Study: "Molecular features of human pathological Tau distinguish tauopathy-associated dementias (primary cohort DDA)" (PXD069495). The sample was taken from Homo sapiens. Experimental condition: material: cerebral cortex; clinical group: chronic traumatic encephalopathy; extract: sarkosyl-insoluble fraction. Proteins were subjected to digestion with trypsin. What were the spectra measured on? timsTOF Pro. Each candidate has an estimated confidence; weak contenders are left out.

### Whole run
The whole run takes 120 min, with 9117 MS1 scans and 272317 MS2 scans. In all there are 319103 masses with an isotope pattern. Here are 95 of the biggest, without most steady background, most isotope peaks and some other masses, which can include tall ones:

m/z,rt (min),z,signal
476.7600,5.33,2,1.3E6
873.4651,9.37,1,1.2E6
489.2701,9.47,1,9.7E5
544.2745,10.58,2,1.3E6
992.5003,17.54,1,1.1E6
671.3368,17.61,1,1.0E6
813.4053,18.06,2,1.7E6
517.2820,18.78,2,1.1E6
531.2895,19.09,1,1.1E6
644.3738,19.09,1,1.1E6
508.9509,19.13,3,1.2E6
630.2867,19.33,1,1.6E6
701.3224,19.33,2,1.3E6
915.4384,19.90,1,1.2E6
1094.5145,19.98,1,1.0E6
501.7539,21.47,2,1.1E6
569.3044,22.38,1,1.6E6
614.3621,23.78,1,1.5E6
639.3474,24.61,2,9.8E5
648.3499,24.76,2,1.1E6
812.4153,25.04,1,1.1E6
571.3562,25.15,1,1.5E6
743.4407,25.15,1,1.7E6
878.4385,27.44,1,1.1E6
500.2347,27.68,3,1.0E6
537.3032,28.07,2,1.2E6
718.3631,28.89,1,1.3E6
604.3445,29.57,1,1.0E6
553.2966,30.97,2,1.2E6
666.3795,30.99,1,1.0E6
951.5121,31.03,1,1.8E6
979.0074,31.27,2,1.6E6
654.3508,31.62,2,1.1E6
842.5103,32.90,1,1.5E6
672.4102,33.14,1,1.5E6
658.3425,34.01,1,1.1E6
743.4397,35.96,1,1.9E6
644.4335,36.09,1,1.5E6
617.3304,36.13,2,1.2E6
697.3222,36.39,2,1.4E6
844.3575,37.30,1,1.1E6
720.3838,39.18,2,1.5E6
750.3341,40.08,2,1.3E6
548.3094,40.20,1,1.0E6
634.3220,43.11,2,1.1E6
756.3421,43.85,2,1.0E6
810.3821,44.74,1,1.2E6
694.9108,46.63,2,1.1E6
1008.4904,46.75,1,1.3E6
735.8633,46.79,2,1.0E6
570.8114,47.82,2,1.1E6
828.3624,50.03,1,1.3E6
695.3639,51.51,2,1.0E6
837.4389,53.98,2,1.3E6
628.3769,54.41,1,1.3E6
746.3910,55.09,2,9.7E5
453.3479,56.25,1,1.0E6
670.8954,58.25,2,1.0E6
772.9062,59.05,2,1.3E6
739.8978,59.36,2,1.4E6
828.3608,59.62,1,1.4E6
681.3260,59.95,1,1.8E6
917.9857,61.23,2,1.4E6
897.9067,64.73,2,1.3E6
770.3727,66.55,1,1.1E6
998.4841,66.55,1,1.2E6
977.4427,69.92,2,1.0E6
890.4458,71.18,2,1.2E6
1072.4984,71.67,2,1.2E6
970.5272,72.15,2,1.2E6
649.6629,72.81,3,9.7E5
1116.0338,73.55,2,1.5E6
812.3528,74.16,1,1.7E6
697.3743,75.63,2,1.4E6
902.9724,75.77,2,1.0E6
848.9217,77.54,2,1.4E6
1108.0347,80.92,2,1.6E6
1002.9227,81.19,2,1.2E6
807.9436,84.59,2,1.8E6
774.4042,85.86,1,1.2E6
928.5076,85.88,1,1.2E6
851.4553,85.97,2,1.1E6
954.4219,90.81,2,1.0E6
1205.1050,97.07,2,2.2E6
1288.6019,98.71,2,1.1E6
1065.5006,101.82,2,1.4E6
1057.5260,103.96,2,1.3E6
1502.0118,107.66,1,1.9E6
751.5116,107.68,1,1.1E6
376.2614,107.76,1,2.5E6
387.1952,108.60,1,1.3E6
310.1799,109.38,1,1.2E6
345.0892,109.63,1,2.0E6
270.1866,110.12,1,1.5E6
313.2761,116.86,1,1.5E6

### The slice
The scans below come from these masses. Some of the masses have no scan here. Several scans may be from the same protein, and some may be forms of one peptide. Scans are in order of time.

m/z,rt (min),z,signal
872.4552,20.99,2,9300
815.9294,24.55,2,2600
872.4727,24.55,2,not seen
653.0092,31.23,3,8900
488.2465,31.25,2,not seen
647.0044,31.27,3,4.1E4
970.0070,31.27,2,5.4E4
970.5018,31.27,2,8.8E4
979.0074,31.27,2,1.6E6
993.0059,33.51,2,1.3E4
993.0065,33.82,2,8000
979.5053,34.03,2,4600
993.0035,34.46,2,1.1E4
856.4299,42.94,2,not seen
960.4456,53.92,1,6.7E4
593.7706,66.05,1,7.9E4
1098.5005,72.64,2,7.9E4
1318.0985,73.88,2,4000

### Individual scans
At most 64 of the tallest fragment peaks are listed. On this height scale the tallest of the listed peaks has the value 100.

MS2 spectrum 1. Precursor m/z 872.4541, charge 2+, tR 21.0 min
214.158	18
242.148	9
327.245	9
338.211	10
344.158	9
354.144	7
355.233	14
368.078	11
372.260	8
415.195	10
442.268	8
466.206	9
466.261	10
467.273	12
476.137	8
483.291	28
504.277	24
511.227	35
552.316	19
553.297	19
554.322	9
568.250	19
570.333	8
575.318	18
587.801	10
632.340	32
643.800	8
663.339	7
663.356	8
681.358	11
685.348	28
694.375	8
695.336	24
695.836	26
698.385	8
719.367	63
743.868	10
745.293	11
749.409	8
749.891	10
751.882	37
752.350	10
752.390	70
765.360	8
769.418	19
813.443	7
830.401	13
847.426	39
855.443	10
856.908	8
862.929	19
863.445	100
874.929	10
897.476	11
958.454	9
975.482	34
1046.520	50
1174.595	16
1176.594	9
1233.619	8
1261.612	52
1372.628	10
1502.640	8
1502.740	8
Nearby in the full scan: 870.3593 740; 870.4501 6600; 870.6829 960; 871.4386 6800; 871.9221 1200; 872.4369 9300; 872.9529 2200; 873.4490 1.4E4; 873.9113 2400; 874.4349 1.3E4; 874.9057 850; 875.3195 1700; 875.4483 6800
Peak assignments:
214.158  a2+
242.148  b2+
338.211  b3-NH3+
344.158  internal-QSQ
355.233  b3+
415.195  internal-QSQA
442.268  internal-LLQS
466.261  b4-NH3+
483.291  b4+
504.277  y4+
552.316  b5-H2O+
553.297  b5-NH3+
570.333  b5+
575.318  y5+
587.801  y11++
632.340  y6+
681.358  b6-NH3+
695.336  y13++
695.836  y13++ isotope
698.385  b6+
719.367  y7+
751.882  y14++
752.390  b7-NH3+
769.418  b7+
830.401  y8-NH3+
847.426  y8+
863.445  precursor-H2O++
897.476  b8+
958.454  y9-NH3+
975.482  y9+
1046.520  y10+
1174.595  y11+
1261.612  y12+
1372.628  y13-NH3+
1502.740  y14+
Likeliest peptide: QLLQSQAQQSGAQQTK
How sure: 99%
Other contenders: none in contention
From: Septin-11 (SEPTIN11, Q9NVA2)

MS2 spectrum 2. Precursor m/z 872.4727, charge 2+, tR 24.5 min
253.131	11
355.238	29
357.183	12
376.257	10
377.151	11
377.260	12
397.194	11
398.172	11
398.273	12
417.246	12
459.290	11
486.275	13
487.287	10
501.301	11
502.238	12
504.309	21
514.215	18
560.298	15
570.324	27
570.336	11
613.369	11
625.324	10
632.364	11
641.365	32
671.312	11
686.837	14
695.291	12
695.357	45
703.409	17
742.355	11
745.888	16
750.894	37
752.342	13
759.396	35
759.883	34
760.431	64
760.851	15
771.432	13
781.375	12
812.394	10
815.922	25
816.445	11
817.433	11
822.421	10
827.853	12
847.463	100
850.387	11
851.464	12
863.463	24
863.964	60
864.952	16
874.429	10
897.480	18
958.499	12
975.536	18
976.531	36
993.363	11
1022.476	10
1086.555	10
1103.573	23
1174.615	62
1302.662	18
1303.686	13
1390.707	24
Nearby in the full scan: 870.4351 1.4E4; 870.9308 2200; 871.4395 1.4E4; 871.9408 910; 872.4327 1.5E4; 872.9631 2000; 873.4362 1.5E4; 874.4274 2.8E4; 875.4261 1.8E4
Peak assignments:
355.238  b3+
376.257  y3+
487.287  y4-NH3+
504.309  y4+
570.324  b5+
613.369  a6+
632.364  y5+
641.365  b6+
686.837  y13-NH3++
695.357  y13++
703.409  y6+
759.396  y14++
760.431  y7+
815.922  y15++
847.463  y8+
863.463  precursor-H2O++
863.964  precursor-NH3++
897.480  b8+
958.499  y9-NH3+
975.536  y9+
1086.555  y10-NH3+
1103.573  y10+
1174.615  y11+
1302.662  y12+
Likeliest peptide: LLQSQAQQSGAQQTKK
How sure: 99%
Other contenders: none in contention
From: Septin-11 (SEPTIN11, Q9NVA2)

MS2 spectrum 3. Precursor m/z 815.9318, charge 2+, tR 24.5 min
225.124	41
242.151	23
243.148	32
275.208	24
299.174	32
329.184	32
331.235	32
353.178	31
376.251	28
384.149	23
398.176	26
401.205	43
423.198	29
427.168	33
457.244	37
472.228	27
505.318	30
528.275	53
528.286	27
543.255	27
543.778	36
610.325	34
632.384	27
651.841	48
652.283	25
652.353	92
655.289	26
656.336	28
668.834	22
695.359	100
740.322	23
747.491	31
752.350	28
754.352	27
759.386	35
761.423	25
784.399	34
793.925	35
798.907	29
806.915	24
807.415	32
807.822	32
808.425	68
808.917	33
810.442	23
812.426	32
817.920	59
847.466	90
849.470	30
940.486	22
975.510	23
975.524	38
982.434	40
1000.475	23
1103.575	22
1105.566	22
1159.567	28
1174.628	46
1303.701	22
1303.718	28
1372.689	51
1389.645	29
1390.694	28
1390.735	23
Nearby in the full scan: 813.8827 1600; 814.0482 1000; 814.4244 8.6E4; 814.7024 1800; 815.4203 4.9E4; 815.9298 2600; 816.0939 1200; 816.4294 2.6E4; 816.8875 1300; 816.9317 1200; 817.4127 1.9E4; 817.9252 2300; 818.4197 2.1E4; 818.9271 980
Compared with scan 2, the neutral mass is about 113.08 Da lighter. The peaks in common include scan 2's y3+, y8+, y9+, y10+, y11+, y13++ and y14++. Shifted by that mass: scan 2's b3+ to 242.151 (b2+ here), b5+ to 457.244 (b4+ here), b6+ to 528.275 (b5+ here), b8+ to 784.399 (b7+ here).
Peak assignments:
225.124  b2-NH3+
242.151  b2+
275.208  y2+
329.184  b3+
376.251  y3+
457.244  b4+
528.275  b5+
543.778  y10-NH3++
632.384  y5+
651.841  y12++
656.336  b6+
695.359  y13++
759.386  y14++
784.399  b7+
806.915  precursor-H2O++
807.415  precursor-NH3++
847.466  y8+
975.524  y9+
1103.575  y10+
1174.628  y11+
1372.689  y13-NH3+
Likeliest peptide: LQSQAQQSGAQQTKK
How sure: 99%
Other contenders: none in contention
From: Septin-11 (SEPTIN11, Q9NVA2)

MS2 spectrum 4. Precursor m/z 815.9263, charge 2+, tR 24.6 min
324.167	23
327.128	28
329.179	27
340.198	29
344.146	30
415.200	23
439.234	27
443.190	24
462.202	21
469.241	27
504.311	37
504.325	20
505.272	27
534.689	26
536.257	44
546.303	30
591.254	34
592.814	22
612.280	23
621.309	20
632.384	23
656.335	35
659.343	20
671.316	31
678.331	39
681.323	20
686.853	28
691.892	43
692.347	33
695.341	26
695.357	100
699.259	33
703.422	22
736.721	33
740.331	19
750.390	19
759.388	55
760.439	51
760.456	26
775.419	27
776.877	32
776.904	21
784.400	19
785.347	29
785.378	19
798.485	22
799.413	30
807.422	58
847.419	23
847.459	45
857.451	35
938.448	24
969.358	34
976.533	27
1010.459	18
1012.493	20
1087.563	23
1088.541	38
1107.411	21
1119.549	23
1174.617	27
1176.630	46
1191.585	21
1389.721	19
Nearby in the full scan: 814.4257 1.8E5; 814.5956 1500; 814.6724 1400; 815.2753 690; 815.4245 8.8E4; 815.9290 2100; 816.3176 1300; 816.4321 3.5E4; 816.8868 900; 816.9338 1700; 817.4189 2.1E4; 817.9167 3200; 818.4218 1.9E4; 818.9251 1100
Same precursor as scan 3 and at about the same time. Shared peaks include that scan's b3+, b6+, b7+, y5+, y8+, y11+, y13++ and y14++.
Peak assignments:
329.179  b3+
439.234  b4-H2O+
504.311  y4+
632.384  y5+
656.335  b6+
686.853  y13-NH3++
695.357  y13++
703.422  y6+
750.390  y14-H2O++
759.388  y14++
760.439  y7+
784.400  b7+
807.422  precursor-NH3++
847.459  y8+
1174.617  y11+
1389.721  y13+
Likeliest peptide: LQSQAQQSGAQQTKK
How sure: 99%
Other contenders: none in contention
From: Septin-11 (SEPTIN11, Q9NVA2)

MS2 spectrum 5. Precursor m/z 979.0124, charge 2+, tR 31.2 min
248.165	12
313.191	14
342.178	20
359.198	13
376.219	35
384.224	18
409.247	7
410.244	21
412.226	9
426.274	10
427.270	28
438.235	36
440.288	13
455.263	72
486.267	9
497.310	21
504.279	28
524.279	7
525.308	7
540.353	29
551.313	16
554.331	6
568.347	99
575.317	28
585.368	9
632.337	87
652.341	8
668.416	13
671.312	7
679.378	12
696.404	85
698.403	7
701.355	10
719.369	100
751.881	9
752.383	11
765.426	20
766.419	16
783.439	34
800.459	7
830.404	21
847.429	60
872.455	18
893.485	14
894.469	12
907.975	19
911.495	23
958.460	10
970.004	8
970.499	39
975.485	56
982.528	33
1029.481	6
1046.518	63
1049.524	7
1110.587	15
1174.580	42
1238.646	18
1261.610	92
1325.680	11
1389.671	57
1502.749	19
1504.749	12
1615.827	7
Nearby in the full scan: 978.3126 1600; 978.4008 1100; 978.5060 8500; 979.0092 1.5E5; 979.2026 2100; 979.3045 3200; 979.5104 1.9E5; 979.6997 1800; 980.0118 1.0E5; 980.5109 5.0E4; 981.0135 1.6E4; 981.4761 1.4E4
Relative to scan 1, this peptide measures about 213.12 Da heavier. Recurring here: scan 1's y7+, y8+, y9+, y10+, y11+, y12+, y14+ and y14++. Moved by the same mass: that scan's b2+ to 455.263 (b5+ here), b3+ to 568.347 (b6+ here), b4+ to 696.404 (b7+ here), b5+ to 783.439 (b8+ here), b6+ to 911.495 (b9+ here).
Peak assignments:
248.165  y2+
342.178  b4+
359.198  y3-NH3+
376.219  y3+
384.224  internal-AAQL
426.274  internal-AQLL
427.270  a5+
438.235  b5-NH3+
455.263  b5+
486.267  y4-H2O+
504.279  y4+
540.353  a6+
551.313  b6-NH3+
568.347  b6+
575.317  y5+
632.337  y6+
679.378  b7-NH3+
696.404  b7+
701.355  y7-H2O+
719.369  y7+
751.881  y14++
752.383  y14++ isotope
765.426  b8-H2O+
766.419  b8-NH3+
783.439  b8+
830.404  y8-NH3+
847.429  y8+
872.455  y16++
893.485  b9-H2O+
894.469  b9-NH3+
907.975  y17++
911.495  b9+
958.460  y9-NH3+
970.004  precursor-H2O++
970.499  precursor-NH3++
975.485  y9+
982.528  b10+
1029.481  y10-NH3+
1046.518  y10+
1110.587  b11+
1174.580  y11+
1238.646  b12+
1261.610  y12+
1325.680  b13+
1389.671  y13+
1502.749  y14+
1615.827  y15+
Likeliest peptide: AAAQLLQSQAQQSGAQQTK
How sure: 99%
Other contenders: none in contention
From: Septin-11 (SEPTIN11, Q9NVA2)

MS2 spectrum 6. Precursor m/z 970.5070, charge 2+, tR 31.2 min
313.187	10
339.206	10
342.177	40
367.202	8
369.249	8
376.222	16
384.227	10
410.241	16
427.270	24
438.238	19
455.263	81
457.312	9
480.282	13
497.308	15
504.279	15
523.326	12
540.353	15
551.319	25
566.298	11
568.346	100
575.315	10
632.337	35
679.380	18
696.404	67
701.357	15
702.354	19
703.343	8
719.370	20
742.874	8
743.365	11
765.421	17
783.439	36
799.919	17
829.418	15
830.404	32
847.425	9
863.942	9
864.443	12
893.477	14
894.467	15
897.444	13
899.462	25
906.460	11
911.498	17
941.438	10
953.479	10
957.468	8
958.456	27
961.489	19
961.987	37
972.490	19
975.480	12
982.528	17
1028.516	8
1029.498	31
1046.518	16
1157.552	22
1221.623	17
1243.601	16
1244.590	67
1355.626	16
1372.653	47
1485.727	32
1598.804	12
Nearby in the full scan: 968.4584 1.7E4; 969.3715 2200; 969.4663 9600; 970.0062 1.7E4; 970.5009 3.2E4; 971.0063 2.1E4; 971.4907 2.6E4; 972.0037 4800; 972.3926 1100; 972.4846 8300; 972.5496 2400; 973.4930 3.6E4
Against scan 5, the neutral mass is about 17.01 Da lighter. The peaks in common include scan 5's b9+, b10+, y3+, y4+, y5+, y6+, y7+ and y8+. Shifted by that mass: scan 5's b12+ to 1221.623, y9+ to 958.456, y10+ to 1029.498, y11+ to 1157.552, y12+ to 1244.590.
Peak assignments:
313.187  internal-AQL
342.177  b4+
376.222  y3+
384.227  internal-AAQL
427.270  a5+
438.238  b5-NH3+
455.263  b5+
504.279  y4+
540.353  a6+
551.319  b6-NH3+
568.346  b6+
575.315  y5+
632.337  y6+
679.380  b7-NH3+
696.404  b7+
701.357  y7-H2O+
719.370  y7+
743.365  y14++
765.421  b8-H2O+
783.439  b8+
799.919  y15++
829.418  y8-H2O+
830.404  y8-NH3+
847.425  y8+
863.942  y16++
864.443  y16++ isotope
893.477  b9-H2O+
894.467  b9-NH3+
899.462  y17++
911.498  b9+
941.438  y9-NH3+
958.456  y9+
961.489  precursor-H2O++
961.987  precursor-NH3++
982.528  b10+
1029.498  y10+
1157.552  y11+
1221.623  b12+
1244.590  y12+
1355.626  y13-NH3+
1372.653  y13+
1485.727  y14+
1598.804  y15+
Likeliest peptide: AAAQLLQSQAQ(-nh3)QSGAQQTK
How sure: 70%
Other contenders: something unlisted, probability 30%
From: Septin-11 (SEPTIN11, Q9NVA2), if the peptide is right

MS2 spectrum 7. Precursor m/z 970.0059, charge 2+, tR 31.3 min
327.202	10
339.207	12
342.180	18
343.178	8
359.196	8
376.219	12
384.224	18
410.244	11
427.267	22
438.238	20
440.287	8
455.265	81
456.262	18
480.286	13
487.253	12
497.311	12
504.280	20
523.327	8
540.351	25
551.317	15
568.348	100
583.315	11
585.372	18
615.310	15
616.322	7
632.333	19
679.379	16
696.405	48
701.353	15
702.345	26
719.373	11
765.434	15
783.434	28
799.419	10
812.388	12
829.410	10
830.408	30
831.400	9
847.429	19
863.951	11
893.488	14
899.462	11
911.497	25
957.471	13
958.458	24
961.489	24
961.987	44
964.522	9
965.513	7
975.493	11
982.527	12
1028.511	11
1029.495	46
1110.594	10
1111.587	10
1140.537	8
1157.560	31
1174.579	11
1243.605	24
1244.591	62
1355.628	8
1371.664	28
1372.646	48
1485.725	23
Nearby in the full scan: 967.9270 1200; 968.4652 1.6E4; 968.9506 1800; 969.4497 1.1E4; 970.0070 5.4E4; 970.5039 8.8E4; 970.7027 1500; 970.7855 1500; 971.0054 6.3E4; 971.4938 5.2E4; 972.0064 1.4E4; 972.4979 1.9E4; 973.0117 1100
Peak assignments:
342.180  b4+
359.196  y3-NH3+
376.219  y3+
384.224  internal-AAQL
427.267  a5+
438.238  b5-NH3+
455.265  b5+
487.253  y4-NH3+
504.280  y4+
540.351  a6+
551.317  b6-NH3+
568.348  b6+
615.310  y6-NH3+
632.333  y6+
679.379  b7-NH3+
696.405  b7+
701.353  y7+
765.434  b8-H2O+
783.434  b8+
799.419  y15++
812.388  y8-NH3+
829.410  y8+
893.488  b9-H2O+
911.497  b9+
957.471  y9+
961.489  precursor-NH3++
961.987  precursor-NH3++ isotope
964.522  b10-H2O+
965.513  b10-NH3+
982.527  b10+
1028.511  y10+
1110.594  b11+
1243.605  y12+
1371.664  y13+
Likeliest peptide: AAAQLLQSQAQQS(-h2o)GAQQTK
How sure: 45%
Other contenders: AAAQLLQS(-h2o)QAQQSGAQQTK, probability 40%; something unlisted, probability 15%
From: Septin-11 (SEPTIN11, Q9NVA2)

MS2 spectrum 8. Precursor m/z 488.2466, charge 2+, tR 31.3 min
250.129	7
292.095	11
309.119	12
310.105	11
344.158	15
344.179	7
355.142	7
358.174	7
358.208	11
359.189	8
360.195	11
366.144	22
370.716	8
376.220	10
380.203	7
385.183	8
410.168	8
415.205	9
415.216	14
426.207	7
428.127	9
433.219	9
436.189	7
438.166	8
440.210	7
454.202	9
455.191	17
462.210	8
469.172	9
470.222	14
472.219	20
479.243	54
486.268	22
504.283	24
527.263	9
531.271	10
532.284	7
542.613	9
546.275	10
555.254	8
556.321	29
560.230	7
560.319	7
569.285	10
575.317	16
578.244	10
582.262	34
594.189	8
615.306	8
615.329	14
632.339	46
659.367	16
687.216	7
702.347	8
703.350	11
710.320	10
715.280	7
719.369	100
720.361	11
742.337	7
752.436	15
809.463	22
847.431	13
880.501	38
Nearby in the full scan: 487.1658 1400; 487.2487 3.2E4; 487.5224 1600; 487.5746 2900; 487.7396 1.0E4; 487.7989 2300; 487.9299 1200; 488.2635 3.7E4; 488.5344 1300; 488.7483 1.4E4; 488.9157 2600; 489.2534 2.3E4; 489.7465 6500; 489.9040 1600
Compared with scan 1, this peptide measures about 768.42 Da lighter. Shared peaks include scan 1's y4+, y5+, y6+, y7+ and y8+.
Peak assignments:
344.158  b3+
358.174  internal-QQT
358.208  y3-H2O+
359.189  y3-NH3+
376.220  y3+
385.183  internal-GAQQ
415.216  y8-H2O++
454.202  b5-H2O+
455.191  b5-NH3+
472.219  b5+
479.243  precursor-H2O++
486.268  y4-H2O+
504.283  y4+
575.317  y5+
582.262  b6-H2O+
615.306  y6-NH3+
632.339  y6+
702.347  y7-NH3+
710.320  b7-H2O+
719.369  y7+
847.431  y8+
Likeliest peptide: QQSGAQQTK
How sure: 99%
Other contenders: none in contention
From: Septin-11 (SEPTIN11, Q9NVA2)

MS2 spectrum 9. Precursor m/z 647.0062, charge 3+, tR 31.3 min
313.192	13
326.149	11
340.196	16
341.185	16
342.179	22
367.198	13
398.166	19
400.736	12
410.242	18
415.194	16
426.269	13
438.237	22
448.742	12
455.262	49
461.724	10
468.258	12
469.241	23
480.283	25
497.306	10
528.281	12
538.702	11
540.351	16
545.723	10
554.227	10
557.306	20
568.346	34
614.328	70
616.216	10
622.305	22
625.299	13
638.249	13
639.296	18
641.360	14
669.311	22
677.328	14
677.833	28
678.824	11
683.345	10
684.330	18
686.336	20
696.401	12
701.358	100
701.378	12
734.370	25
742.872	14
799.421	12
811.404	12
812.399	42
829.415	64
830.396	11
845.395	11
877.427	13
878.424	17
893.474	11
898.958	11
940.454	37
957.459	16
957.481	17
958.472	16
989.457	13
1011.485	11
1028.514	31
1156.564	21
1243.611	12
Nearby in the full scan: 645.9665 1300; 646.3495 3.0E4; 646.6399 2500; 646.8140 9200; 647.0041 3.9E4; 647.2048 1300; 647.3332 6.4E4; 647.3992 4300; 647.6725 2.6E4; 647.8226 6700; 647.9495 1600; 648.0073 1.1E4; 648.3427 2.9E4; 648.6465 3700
Compared with scan 5, this peptide measures about 18.01 Da lighter. Recurring here: scan 5's b4+, b5+, b6+ and b7+. Moved by the same mass: scan 5's y5+ to 557.306, y6+ to 614.328, y7+ to 701.358, y8+ to 829.415, y9+ to 957.481.
Peak assignments:
340.196  y3-H2O+
341.185  y3-NH3+
342.179  b4+
415.194  internal-QSQA
426.269  internal-AQLL
438.237  b5-NH3+
455.262  b5+
468.258  y4-H2O+
469.241  y4-NH3+
540.351  a6+
557.306  y5+
568.346  b6+
614.328  y6+
622.305  y12++
677.328  y13-H2O++
677.833  y13-NH3++
683.345  y7-H2O+
684.330  y7-NH3+
686.336  y13++
696.401  b7+
701.358  y7+
734.370  y14-NH3++
742.872  y14++
799.421  y15++
811.404  y8-H2O+
812.399  y8-NH3+
829.415  y8+
893.474  b9-H2O+
898.958  y17++
940.454  y9-NH3+
957.481  y9+
1011.485  y10-NH3+
1028.514  y10+
1156.564  y11+
1243.611  y12+
Likeliest peptide: AAAQLLQSQAQQSGAQQT(-h2o)K
How sure: 90%
Other contenders: none in contention
From: Septin-11 (SEPTIN11, Q9NVA2)

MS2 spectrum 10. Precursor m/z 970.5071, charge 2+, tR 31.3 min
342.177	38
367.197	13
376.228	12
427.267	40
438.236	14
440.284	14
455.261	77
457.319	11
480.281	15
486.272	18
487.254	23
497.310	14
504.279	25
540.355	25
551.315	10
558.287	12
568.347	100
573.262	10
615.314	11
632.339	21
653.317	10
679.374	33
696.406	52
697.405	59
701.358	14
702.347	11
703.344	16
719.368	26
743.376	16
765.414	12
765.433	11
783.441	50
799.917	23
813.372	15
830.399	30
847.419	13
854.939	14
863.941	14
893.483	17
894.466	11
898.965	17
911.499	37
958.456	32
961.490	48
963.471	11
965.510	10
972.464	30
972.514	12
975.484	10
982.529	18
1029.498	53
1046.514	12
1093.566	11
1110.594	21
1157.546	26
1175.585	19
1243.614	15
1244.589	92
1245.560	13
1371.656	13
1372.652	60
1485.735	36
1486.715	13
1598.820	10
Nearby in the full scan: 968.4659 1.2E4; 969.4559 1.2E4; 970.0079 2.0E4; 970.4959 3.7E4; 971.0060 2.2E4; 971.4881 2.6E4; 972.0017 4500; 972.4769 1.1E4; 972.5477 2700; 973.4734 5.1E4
Peak assignments: none made
Likeliest peptide: not identified

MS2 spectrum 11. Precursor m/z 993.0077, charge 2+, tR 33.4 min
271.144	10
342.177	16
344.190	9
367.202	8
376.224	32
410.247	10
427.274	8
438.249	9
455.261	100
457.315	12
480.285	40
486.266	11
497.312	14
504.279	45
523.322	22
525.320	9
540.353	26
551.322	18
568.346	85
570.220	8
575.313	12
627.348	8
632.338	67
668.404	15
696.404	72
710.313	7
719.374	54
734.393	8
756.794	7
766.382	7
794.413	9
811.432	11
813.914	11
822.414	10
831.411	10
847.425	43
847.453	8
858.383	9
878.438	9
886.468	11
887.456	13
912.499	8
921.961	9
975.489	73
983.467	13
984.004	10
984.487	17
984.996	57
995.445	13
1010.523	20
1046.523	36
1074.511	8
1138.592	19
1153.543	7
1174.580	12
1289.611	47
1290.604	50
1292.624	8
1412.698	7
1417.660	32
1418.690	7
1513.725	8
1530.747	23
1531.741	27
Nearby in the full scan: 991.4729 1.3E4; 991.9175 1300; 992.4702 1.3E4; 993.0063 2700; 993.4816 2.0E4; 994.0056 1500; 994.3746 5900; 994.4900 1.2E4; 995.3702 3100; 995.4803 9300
Relative to scan 5, this peptide measures about 27.99 Da heavier. The peaks in common include that scan's y4+, y5+, y6+, y7+, y8+, y9+, y10+ and y11+. Shifted by that mass: that scan's b8+ to 811.432, b10+ to 1010.523, b11+ to 1138.592, y12+ to 1289.611, y13+ to 1417.660.
Peak assignments:
342.177  b4+
376.224  y3+
455.261  b5+
486.266  y4-H2O+
504.279  y4+
540.353  a6+
551.322  b6-NH3+
568.346  b6+
575.313  y5+
632.338  y6+
668.404  a7+
696.404  b7+
719.374  y7+
794.413  b8-NH3+
811.432  b8+
813.914  y15-NH3++
822.414  y15++
847.425  y8+
921.961  y17++
975.489  y9+
984.004  precursor-H2O++
984.487  precursor-NH3++
1010.523  b10+
1046.523  y10+
1138.592  b11+
1174.580  y11+
1289.611  y12+
1290.604  y12+ isotope
1417.660  y13+
1513.725  y14-NH3+
1530.747  y14+
1531.741  y14+ isotope
Likeliest peptide: AAAQLLQS(fo)QAQQSGAQQTK
How sure: 90%
Other contenders: none in contention
From: Septin-11 (SEPTIN11, Q9NVA2)

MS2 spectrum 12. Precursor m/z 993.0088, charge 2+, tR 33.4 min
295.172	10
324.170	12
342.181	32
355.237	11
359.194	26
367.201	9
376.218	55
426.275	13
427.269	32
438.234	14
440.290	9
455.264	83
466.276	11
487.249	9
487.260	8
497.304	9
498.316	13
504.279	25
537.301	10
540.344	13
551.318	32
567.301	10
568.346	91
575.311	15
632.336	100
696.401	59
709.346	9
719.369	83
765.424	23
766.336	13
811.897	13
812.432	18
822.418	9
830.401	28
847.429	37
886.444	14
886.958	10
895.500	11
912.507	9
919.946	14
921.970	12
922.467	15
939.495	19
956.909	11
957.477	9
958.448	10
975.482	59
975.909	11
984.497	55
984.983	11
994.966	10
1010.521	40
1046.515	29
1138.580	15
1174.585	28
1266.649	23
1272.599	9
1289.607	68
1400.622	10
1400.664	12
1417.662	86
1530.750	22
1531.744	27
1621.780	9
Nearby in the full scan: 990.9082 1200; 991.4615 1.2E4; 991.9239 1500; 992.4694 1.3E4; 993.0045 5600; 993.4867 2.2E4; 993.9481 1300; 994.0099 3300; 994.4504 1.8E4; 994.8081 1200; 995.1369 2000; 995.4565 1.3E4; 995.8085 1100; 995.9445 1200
The same precursor as scan 11 and at about the same time. The peaks in common include that scan's y9+, y10+, y11+, y12+, y13+, y14+, y15++ and y17++.
Peak assignments:
324.170  b4-H2O+
342.181  b4+
355.237  internal-QLL
359.194  y3-NH3+
376.218  y3+
427.269  a5+
438.234  b5-NH3+
455.264  b5+
487.249  y4-NH3+
504.279  y4+
551.318  b6-NH3+
568.346  b6+
575.311  y5+
632.336  y6+
696.401  b7+
709.346  y13++
719.369  y7+
822.418  y15++
830.401  y8-NH3+
847.429  y8+
886.444  y16++
921.970  y17++
922.467  b9-NH3+
939.495  b9+
957.477  y18++
958.448  y9-NH3+
975.482  y9+
984.497  precursor-NH3++
1010.521  b10+
1046.515  y10+
1138.580  b11+
1174.585  y11+
1266.649  b12+
1272.599  y12-NH3+
1289.607  y12+
1400.622  y13-NH3+
1417.662  y13+
1530.750  y14+
1531.744  y14+ isotope
Likeliest peptide: AAAQLLQS(fo)QAQQSGAQQTK
How sure: 90%
Other contenders: none in contention
From: Septin-11 (SEPTIN11, Q9NVA2)

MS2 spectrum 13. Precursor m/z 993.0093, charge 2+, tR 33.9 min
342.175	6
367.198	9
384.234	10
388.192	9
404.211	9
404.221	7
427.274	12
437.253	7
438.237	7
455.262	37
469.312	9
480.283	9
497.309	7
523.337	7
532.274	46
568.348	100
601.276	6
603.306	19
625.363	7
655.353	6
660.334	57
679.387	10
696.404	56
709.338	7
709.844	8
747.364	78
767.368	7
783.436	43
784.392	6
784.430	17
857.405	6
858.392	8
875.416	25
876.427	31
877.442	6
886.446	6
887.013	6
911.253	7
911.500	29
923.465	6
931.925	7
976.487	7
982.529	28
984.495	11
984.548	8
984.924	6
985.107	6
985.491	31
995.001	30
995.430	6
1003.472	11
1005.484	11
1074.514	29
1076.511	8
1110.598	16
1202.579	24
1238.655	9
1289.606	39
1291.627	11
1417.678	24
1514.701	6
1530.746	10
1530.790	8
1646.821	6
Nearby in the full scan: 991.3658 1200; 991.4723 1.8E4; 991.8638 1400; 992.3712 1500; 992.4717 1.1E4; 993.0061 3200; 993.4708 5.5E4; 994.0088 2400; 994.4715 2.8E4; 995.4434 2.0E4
Same precursor as scan 12 and at about the same time. A modification may sit on another residue here, which would move the fragments between the two sites. Shared peaks include that scan's b5+, b6+, b7+, y12+, y13+, y13++, y14+ and y16++.
Peak assignments:
342.175  b4+
404.211  y3+
437.253  b5-H2O+
438.237  b5-NH3+
455.262  b5+
532.274  y4+
568.348  b6+
603.306  y5+
660.334  y6+
679.387  b7-NH3+
696.404  b7+
709.338  y13++
709.844  y13++ isotope
747.364  y7+
783.436  b8+
857.405  y8-H2O+
858.392  y8-NH3+
875.416  y8+
877.442  y16-H2O++
886.446  y16++
911.500  b9+
982.529  b10+
984.495  precursor-NH3++
1003.472  y9+
1074.514  y10+
1110.598  b11+
1202.579  y11+
1238.655  b12+
1289.606  y12+
1417.678  y13+
1530.746  y14+
Likeliest peptide: AAAQLLQSQAQQSGAQQT(fo)K
How sure: 85%
Other contenders: something unlisted, probability 15%
From: Septin-11 (SEPTIN11, Q9NVA2)

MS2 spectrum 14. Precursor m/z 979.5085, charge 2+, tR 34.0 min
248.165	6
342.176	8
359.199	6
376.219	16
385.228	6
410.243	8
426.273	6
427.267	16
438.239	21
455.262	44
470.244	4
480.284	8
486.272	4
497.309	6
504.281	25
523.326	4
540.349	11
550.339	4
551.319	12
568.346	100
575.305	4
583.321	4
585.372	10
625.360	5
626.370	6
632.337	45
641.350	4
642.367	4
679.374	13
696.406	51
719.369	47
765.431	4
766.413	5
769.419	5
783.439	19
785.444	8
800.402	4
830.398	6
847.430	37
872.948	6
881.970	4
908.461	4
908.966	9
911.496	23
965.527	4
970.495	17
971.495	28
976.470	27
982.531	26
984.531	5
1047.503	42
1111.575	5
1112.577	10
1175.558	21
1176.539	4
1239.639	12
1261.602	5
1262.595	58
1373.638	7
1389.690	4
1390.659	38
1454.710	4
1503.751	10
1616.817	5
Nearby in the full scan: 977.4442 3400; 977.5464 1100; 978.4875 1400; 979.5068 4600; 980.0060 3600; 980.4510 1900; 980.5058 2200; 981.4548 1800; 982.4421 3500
Relative to scan 5, this peptide measures about 0.99 Da heavier. Shared peaks include that scan's b10+, y2+, y3+, y4+, y5+, y6+, y7+ and y8+. Shifted by that mass: scan 5's b11+ to 1111.575, b12+ to 1239.639, y9+ to 976.470, y10+ to 1047.503, y11+ to 1175.558.
Peak assignments:
248.165  y2+
342.176  b4+
359.199  y3-NH3+
376.219  y3+
426.273  internal-AQLL
427.267  a5+
438.239  b5-NH3+
455.262  b5+
486.272  y4-H2O+
504.281  y4+
540.349  a6+
550.339  b6-H2O+
551.319  b6-NH3+
568.346  b6+
575.305  y5+
632.337  y6+
679.374  b7-NH3+
696.406  b7+
719.369  y7+
765.431  b8-H2O+
766.413  b8-NH3+
783.439  b8+
800.402  y15-NH3++
830.398  y8-NH3+
847.430  y8+
872.948  y16++
908.461  y17++
911.496  b9+
970.495  precursor-H2O++
976.470  y9+
982.531  b10+
1047.503  y10+
1111.575  b11+
1175.558  y11+
1239.639  b12+
1262.595  y12+
1373.638  y13-NH3+
1390.659  y13+
1454.710  b15+
1503.751  y14+
1616.817  y15+
Likeliest peptide: AAAQLLQSQAQ(deam)QSGAQQTK
How sure: 99%
Other contenders: none in contention
From: Septin-11 (SEPTIN11, Q9NVA2)

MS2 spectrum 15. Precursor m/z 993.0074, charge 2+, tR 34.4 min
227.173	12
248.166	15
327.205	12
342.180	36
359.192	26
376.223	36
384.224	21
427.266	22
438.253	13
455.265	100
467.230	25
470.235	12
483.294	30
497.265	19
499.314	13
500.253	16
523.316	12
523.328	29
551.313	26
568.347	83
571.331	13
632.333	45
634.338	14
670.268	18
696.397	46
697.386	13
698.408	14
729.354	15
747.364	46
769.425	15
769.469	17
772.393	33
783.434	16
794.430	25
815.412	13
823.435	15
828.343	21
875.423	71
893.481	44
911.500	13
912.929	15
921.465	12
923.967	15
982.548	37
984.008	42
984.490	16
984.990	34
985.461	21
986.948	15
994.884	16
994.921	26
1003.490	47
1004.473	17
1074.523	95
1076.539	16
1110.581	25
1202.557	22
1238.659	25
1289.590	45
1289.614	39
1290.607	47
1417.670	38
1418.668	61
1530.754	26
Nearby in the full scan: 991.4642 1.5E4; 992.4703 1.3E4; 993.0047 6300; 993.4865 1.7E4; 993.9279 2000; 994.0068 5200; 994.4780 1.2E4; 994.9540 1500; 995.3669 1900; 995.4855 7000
The same precursor as scan 11. A modification may sit on another residue here, which would move the fragments between the two sites. Recurring here: scan 11's b5+, b6+, b7+, y3+, y6+, y12+, y13+ and y14+.
Peak assignments:
342.180  b4+
359.192  y3-NH3+
376.223  y3+
384.224  internal-AAQL
427.266  a5+
455.265  b5+
483.294  internal-QLLQ
551.313  b6-NH3+
568.347  b6+
632.333  y6+
696.397  b7+
729.354  y7-H2O+
747.364  y7+
783.434  b8+
875.423  y8+
893.481  b9-H2O+
911.500  b9+
982.548  b10+
984.008  precursor-H2O++
984.490  precursor-NH3++
984.990  precursor-NH3++ isotope
985.461  y9-H2O+
1003.490  y9+
1074.523  y10+
1110.581  b11+
1202.557  y11+
1238.659  b12+
1289.614  y12+
1290.607  y12+ isotope
1417.670  y13+
1418.668  y13+ isotope
1530.754  y14+
Likeliest peptide: AAAQLLQSQAQQS(fo)GAQQTK
How sure: 90%
Other contenders: none in contention
From: Septin-11 (SEPTIN11, Q9NVA2)

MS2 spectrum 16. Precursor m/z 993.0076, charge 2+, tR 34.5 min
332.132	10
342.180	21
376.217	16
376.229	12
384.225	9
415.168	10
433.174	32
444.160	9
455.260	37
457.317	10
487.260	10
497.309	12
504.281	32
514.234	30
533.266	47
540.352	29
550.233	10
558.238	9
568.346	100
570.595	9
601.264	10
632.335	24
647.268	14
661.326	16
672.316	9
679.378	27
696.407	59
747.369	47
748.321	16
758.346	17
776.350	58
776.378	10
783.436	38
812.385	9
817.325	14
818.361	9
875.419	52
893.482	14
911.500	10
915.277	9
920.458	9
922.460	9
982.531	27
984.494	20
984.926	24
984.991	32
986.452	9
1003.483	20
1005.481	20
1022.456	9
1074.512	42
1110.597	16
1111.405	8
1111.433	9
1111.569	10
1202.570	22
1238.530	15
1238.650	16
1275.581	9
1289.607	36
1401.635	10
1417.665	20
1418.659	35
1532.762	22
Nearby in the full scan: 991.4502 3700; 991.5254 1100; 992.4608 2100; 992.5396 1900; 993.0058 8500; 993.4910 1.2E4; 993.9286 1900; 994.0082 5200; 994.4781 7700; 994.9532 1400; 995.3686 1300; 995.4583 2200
The same precursor as scan 11. A modification may sit on another residue here, which would move the fragments between the two sites. Shared peaks include scan 11's b5+, b6+, b7+, y3+, y4+, y6+, y12+ and y13+.
Peak assignments:
342.180  b4+
376.217  y3+
384.225  internal-AAQL
455.260  b5+
487.260  y4-NH3+
504.281  y4+
540.352  a6+
568.346  b6+
632.335  y6+
679.378  b7-NH3+
696.407  b7+
747.369  y7+
783.436  b8+
875.419  y8+
893.482  b9-H2O+
911.500  b9+
982.531  b10+
984.494  precursor-NH3++
984.991  precursor-NH3++ isotope
986.452  y9-NH3+
1003.483  y9+
1074.512  y10+
1110.597  b11+
1202.570  y11+
1238.650  b12+
1289.607  y12+
1417.665  y13+
Likeliest peptide: AAAQLLQSQAQQS(fo)GAQQTK
How sure: 90%
Other contenders: none in contention
From: Septin-11 (SEPTIN11, Q9NVA2)

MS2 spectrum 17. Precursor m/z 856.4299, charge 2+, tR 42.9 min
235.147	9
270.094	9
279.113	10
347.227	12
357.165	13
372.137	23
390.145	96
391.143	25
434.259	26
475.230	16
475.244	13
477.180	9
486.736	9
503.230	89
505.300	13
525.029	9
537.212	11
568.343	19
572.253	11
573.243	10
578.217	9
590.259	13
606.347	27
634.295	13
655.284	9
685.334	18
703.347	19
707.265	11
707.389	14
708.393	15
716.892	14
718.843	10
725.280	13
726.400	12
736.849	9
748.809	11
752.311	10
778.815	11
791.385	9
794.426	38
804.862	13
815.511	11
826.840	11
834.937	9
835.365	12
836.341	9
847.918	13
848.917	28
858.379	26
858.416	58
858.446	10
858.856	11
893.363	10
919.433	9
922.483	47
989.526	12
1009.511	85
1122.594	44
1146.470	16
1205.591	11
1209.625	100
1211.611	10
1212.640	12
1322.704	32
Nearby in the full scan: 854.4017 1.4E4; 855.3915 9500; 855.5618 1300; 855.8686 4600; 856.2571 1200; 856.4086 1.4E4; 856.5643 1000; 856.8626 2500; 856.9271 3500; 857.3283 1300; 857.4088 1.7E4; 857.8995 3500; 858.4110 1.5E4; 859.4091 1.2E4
Peak assignments:
347.227  y3+
372.137  b3-H2O+
390.145  b3+
434.259  y4+
475.230  a4+
503.230  b4+
505.300  y5+
572.253  b5-H2O+
573.243  b5-NH3+
590.259  b5+
606.347  y6+
685.334  b6-H2O+
703.347  b6+
707.389  y7+
716.892  y14-H2O++
794.426  y8+
847.918  precursor-NH3++
922.483  y9+
1009.511  y10+
1122.594  y11+
1209.625  y12+
1322.704  y13+
Likeliest peptide: C(pam)SQISLSQSTTASLSK
How sure: 99%
Other contenders: none in contention
From: Exopolyphosphatase PRUNE1 (PRUNE1, Q86TP1)

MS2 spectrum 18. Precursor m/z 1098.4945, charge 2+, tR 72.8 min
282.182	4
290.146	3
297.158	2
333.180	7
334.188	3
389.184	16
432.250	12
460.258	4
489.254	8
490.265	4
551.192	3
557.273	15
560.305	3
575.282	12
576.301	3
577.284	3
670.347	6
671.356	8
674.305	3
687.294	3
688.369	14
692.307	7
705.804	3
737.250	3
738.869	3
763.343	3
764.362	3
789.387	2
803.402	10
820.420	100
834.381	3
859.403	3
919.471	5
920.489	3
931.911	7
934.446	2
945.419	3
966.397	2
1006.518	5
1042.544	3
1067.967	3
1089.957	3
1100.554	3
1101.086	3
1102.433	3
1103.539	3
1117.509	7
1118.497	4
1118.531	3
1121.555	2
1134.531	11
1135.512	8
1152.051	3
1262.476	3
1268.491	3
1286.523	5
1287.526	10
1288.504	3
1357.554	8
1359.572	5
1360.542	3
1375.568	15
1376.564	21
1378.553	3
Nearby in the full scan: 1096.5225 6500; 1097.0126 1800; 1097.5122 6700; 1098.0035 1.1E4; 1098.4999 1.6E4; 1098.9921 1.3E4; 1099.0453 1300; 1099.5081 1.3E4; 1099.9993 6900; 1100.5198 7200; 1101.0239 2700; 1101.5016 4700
Peak assignments: none made
Likeliest peptide: none found

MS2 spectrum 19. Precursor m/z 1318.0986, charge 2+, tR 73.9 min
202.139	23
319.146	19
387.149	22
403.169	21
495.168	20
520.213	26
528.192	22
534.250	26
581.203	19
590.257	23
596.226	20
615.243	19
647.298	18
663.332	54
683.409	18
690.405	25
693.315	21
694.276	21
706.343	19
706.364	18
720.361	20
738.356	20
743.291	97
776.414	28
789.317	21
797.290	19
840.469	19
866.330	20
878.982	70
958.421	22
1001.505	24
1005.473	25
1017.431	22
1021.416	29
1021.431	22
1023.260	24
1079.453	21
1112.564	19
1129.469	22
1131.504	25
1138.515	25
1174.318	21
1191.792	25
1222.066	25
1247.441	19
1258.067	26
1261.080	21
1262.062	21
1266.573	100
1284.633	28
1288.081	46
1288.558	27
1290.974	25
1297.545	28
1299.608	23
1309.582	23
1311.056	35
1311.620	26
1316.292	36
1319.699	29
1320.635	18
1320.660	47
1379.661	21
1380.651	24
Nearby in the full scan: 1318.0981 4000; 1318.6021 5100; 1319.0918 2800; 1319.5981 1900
Peak assignments:
403.169  b3+
738.356  y6+
797.290  b6+
866.330  b7-H2O+
1266.573  y11+
1309.582  precursor-NH3++
1379.661  y12+
Likeliest peptide: DLC(pam)GC(pam)YSVSSVLPGC(pam)AEPWNHGK
How sure: 60%
Other contenders: something unlisted, probability 40%
From: Immunoglobulin heavy constant alpha 1 (IGHA1, P01876), if the peptide is right

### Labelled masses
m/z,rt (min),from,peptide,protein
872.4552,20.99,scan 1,QLLQSQAQQSGAQQTK,SEPTIN11
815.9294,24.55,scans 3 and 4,LQSQAQQSGAQQTKK,SEPTIN11
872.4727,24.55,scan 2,LLQSQAQQSGAQQTKK,SEPTIN11
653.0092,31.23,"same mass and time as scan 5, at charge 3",AAAQLLQSQAQQSGAQQTK,SEPTIN11
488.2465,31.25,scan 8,QQSGAQQTK,SEPTIN11
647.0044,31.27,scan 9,AAAQLLQSQAQQSGAQQT(-h2o)K,SEPTIN11
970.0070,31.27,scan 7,AAAQLLQSQAQQS(-h2o)GAQQTK (site uncertain),SEPTIN11
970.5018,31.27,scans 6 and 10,AAAQLLQSQAQ(-nh3)QSGAQQTK (uncertain),"SEPTIN11, if the peptide is right"
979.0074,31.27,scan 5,AAAQLLQSQAQQSGAQQTK,SEPTIN11
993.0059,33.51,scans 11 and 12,AAAQLLQS(fo)QAQQSGAQQTK,SEPTIN11
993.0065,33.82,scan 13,AAAQLLQSQAQQSGAQQT(fo)K,SEPTIN11
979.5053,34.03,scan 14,AAAQLLQSQAQ(deam)QSGAQQTK,SEPTIN11
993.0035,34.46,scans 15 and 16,AAAQLLQSQAQQS(fo)GAQQTK,SEPTIN11
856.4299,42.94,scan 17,C(pam)SQISLSQSTTASLSK,PRUNE1
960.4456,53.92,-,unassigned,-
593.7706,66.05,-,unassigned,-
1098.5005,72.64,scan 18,unassigned,-
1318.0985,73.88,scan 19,DLC(pam)GC(pam)YSVSSVLPGC(pam)AEPWNHGK (uncertain),"IGHA1, if the peptide is right"

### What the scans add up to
- Scans 1, 2, 3, 4, 5, 7, 8, 9, 11, 12, 13, 14, 15 and 16: 5 peptides of Septin-11 (SEPTIN11, Q9NVA2). These scans cover residues 400-419 of its 429 residues. Scan 6 may belong here too.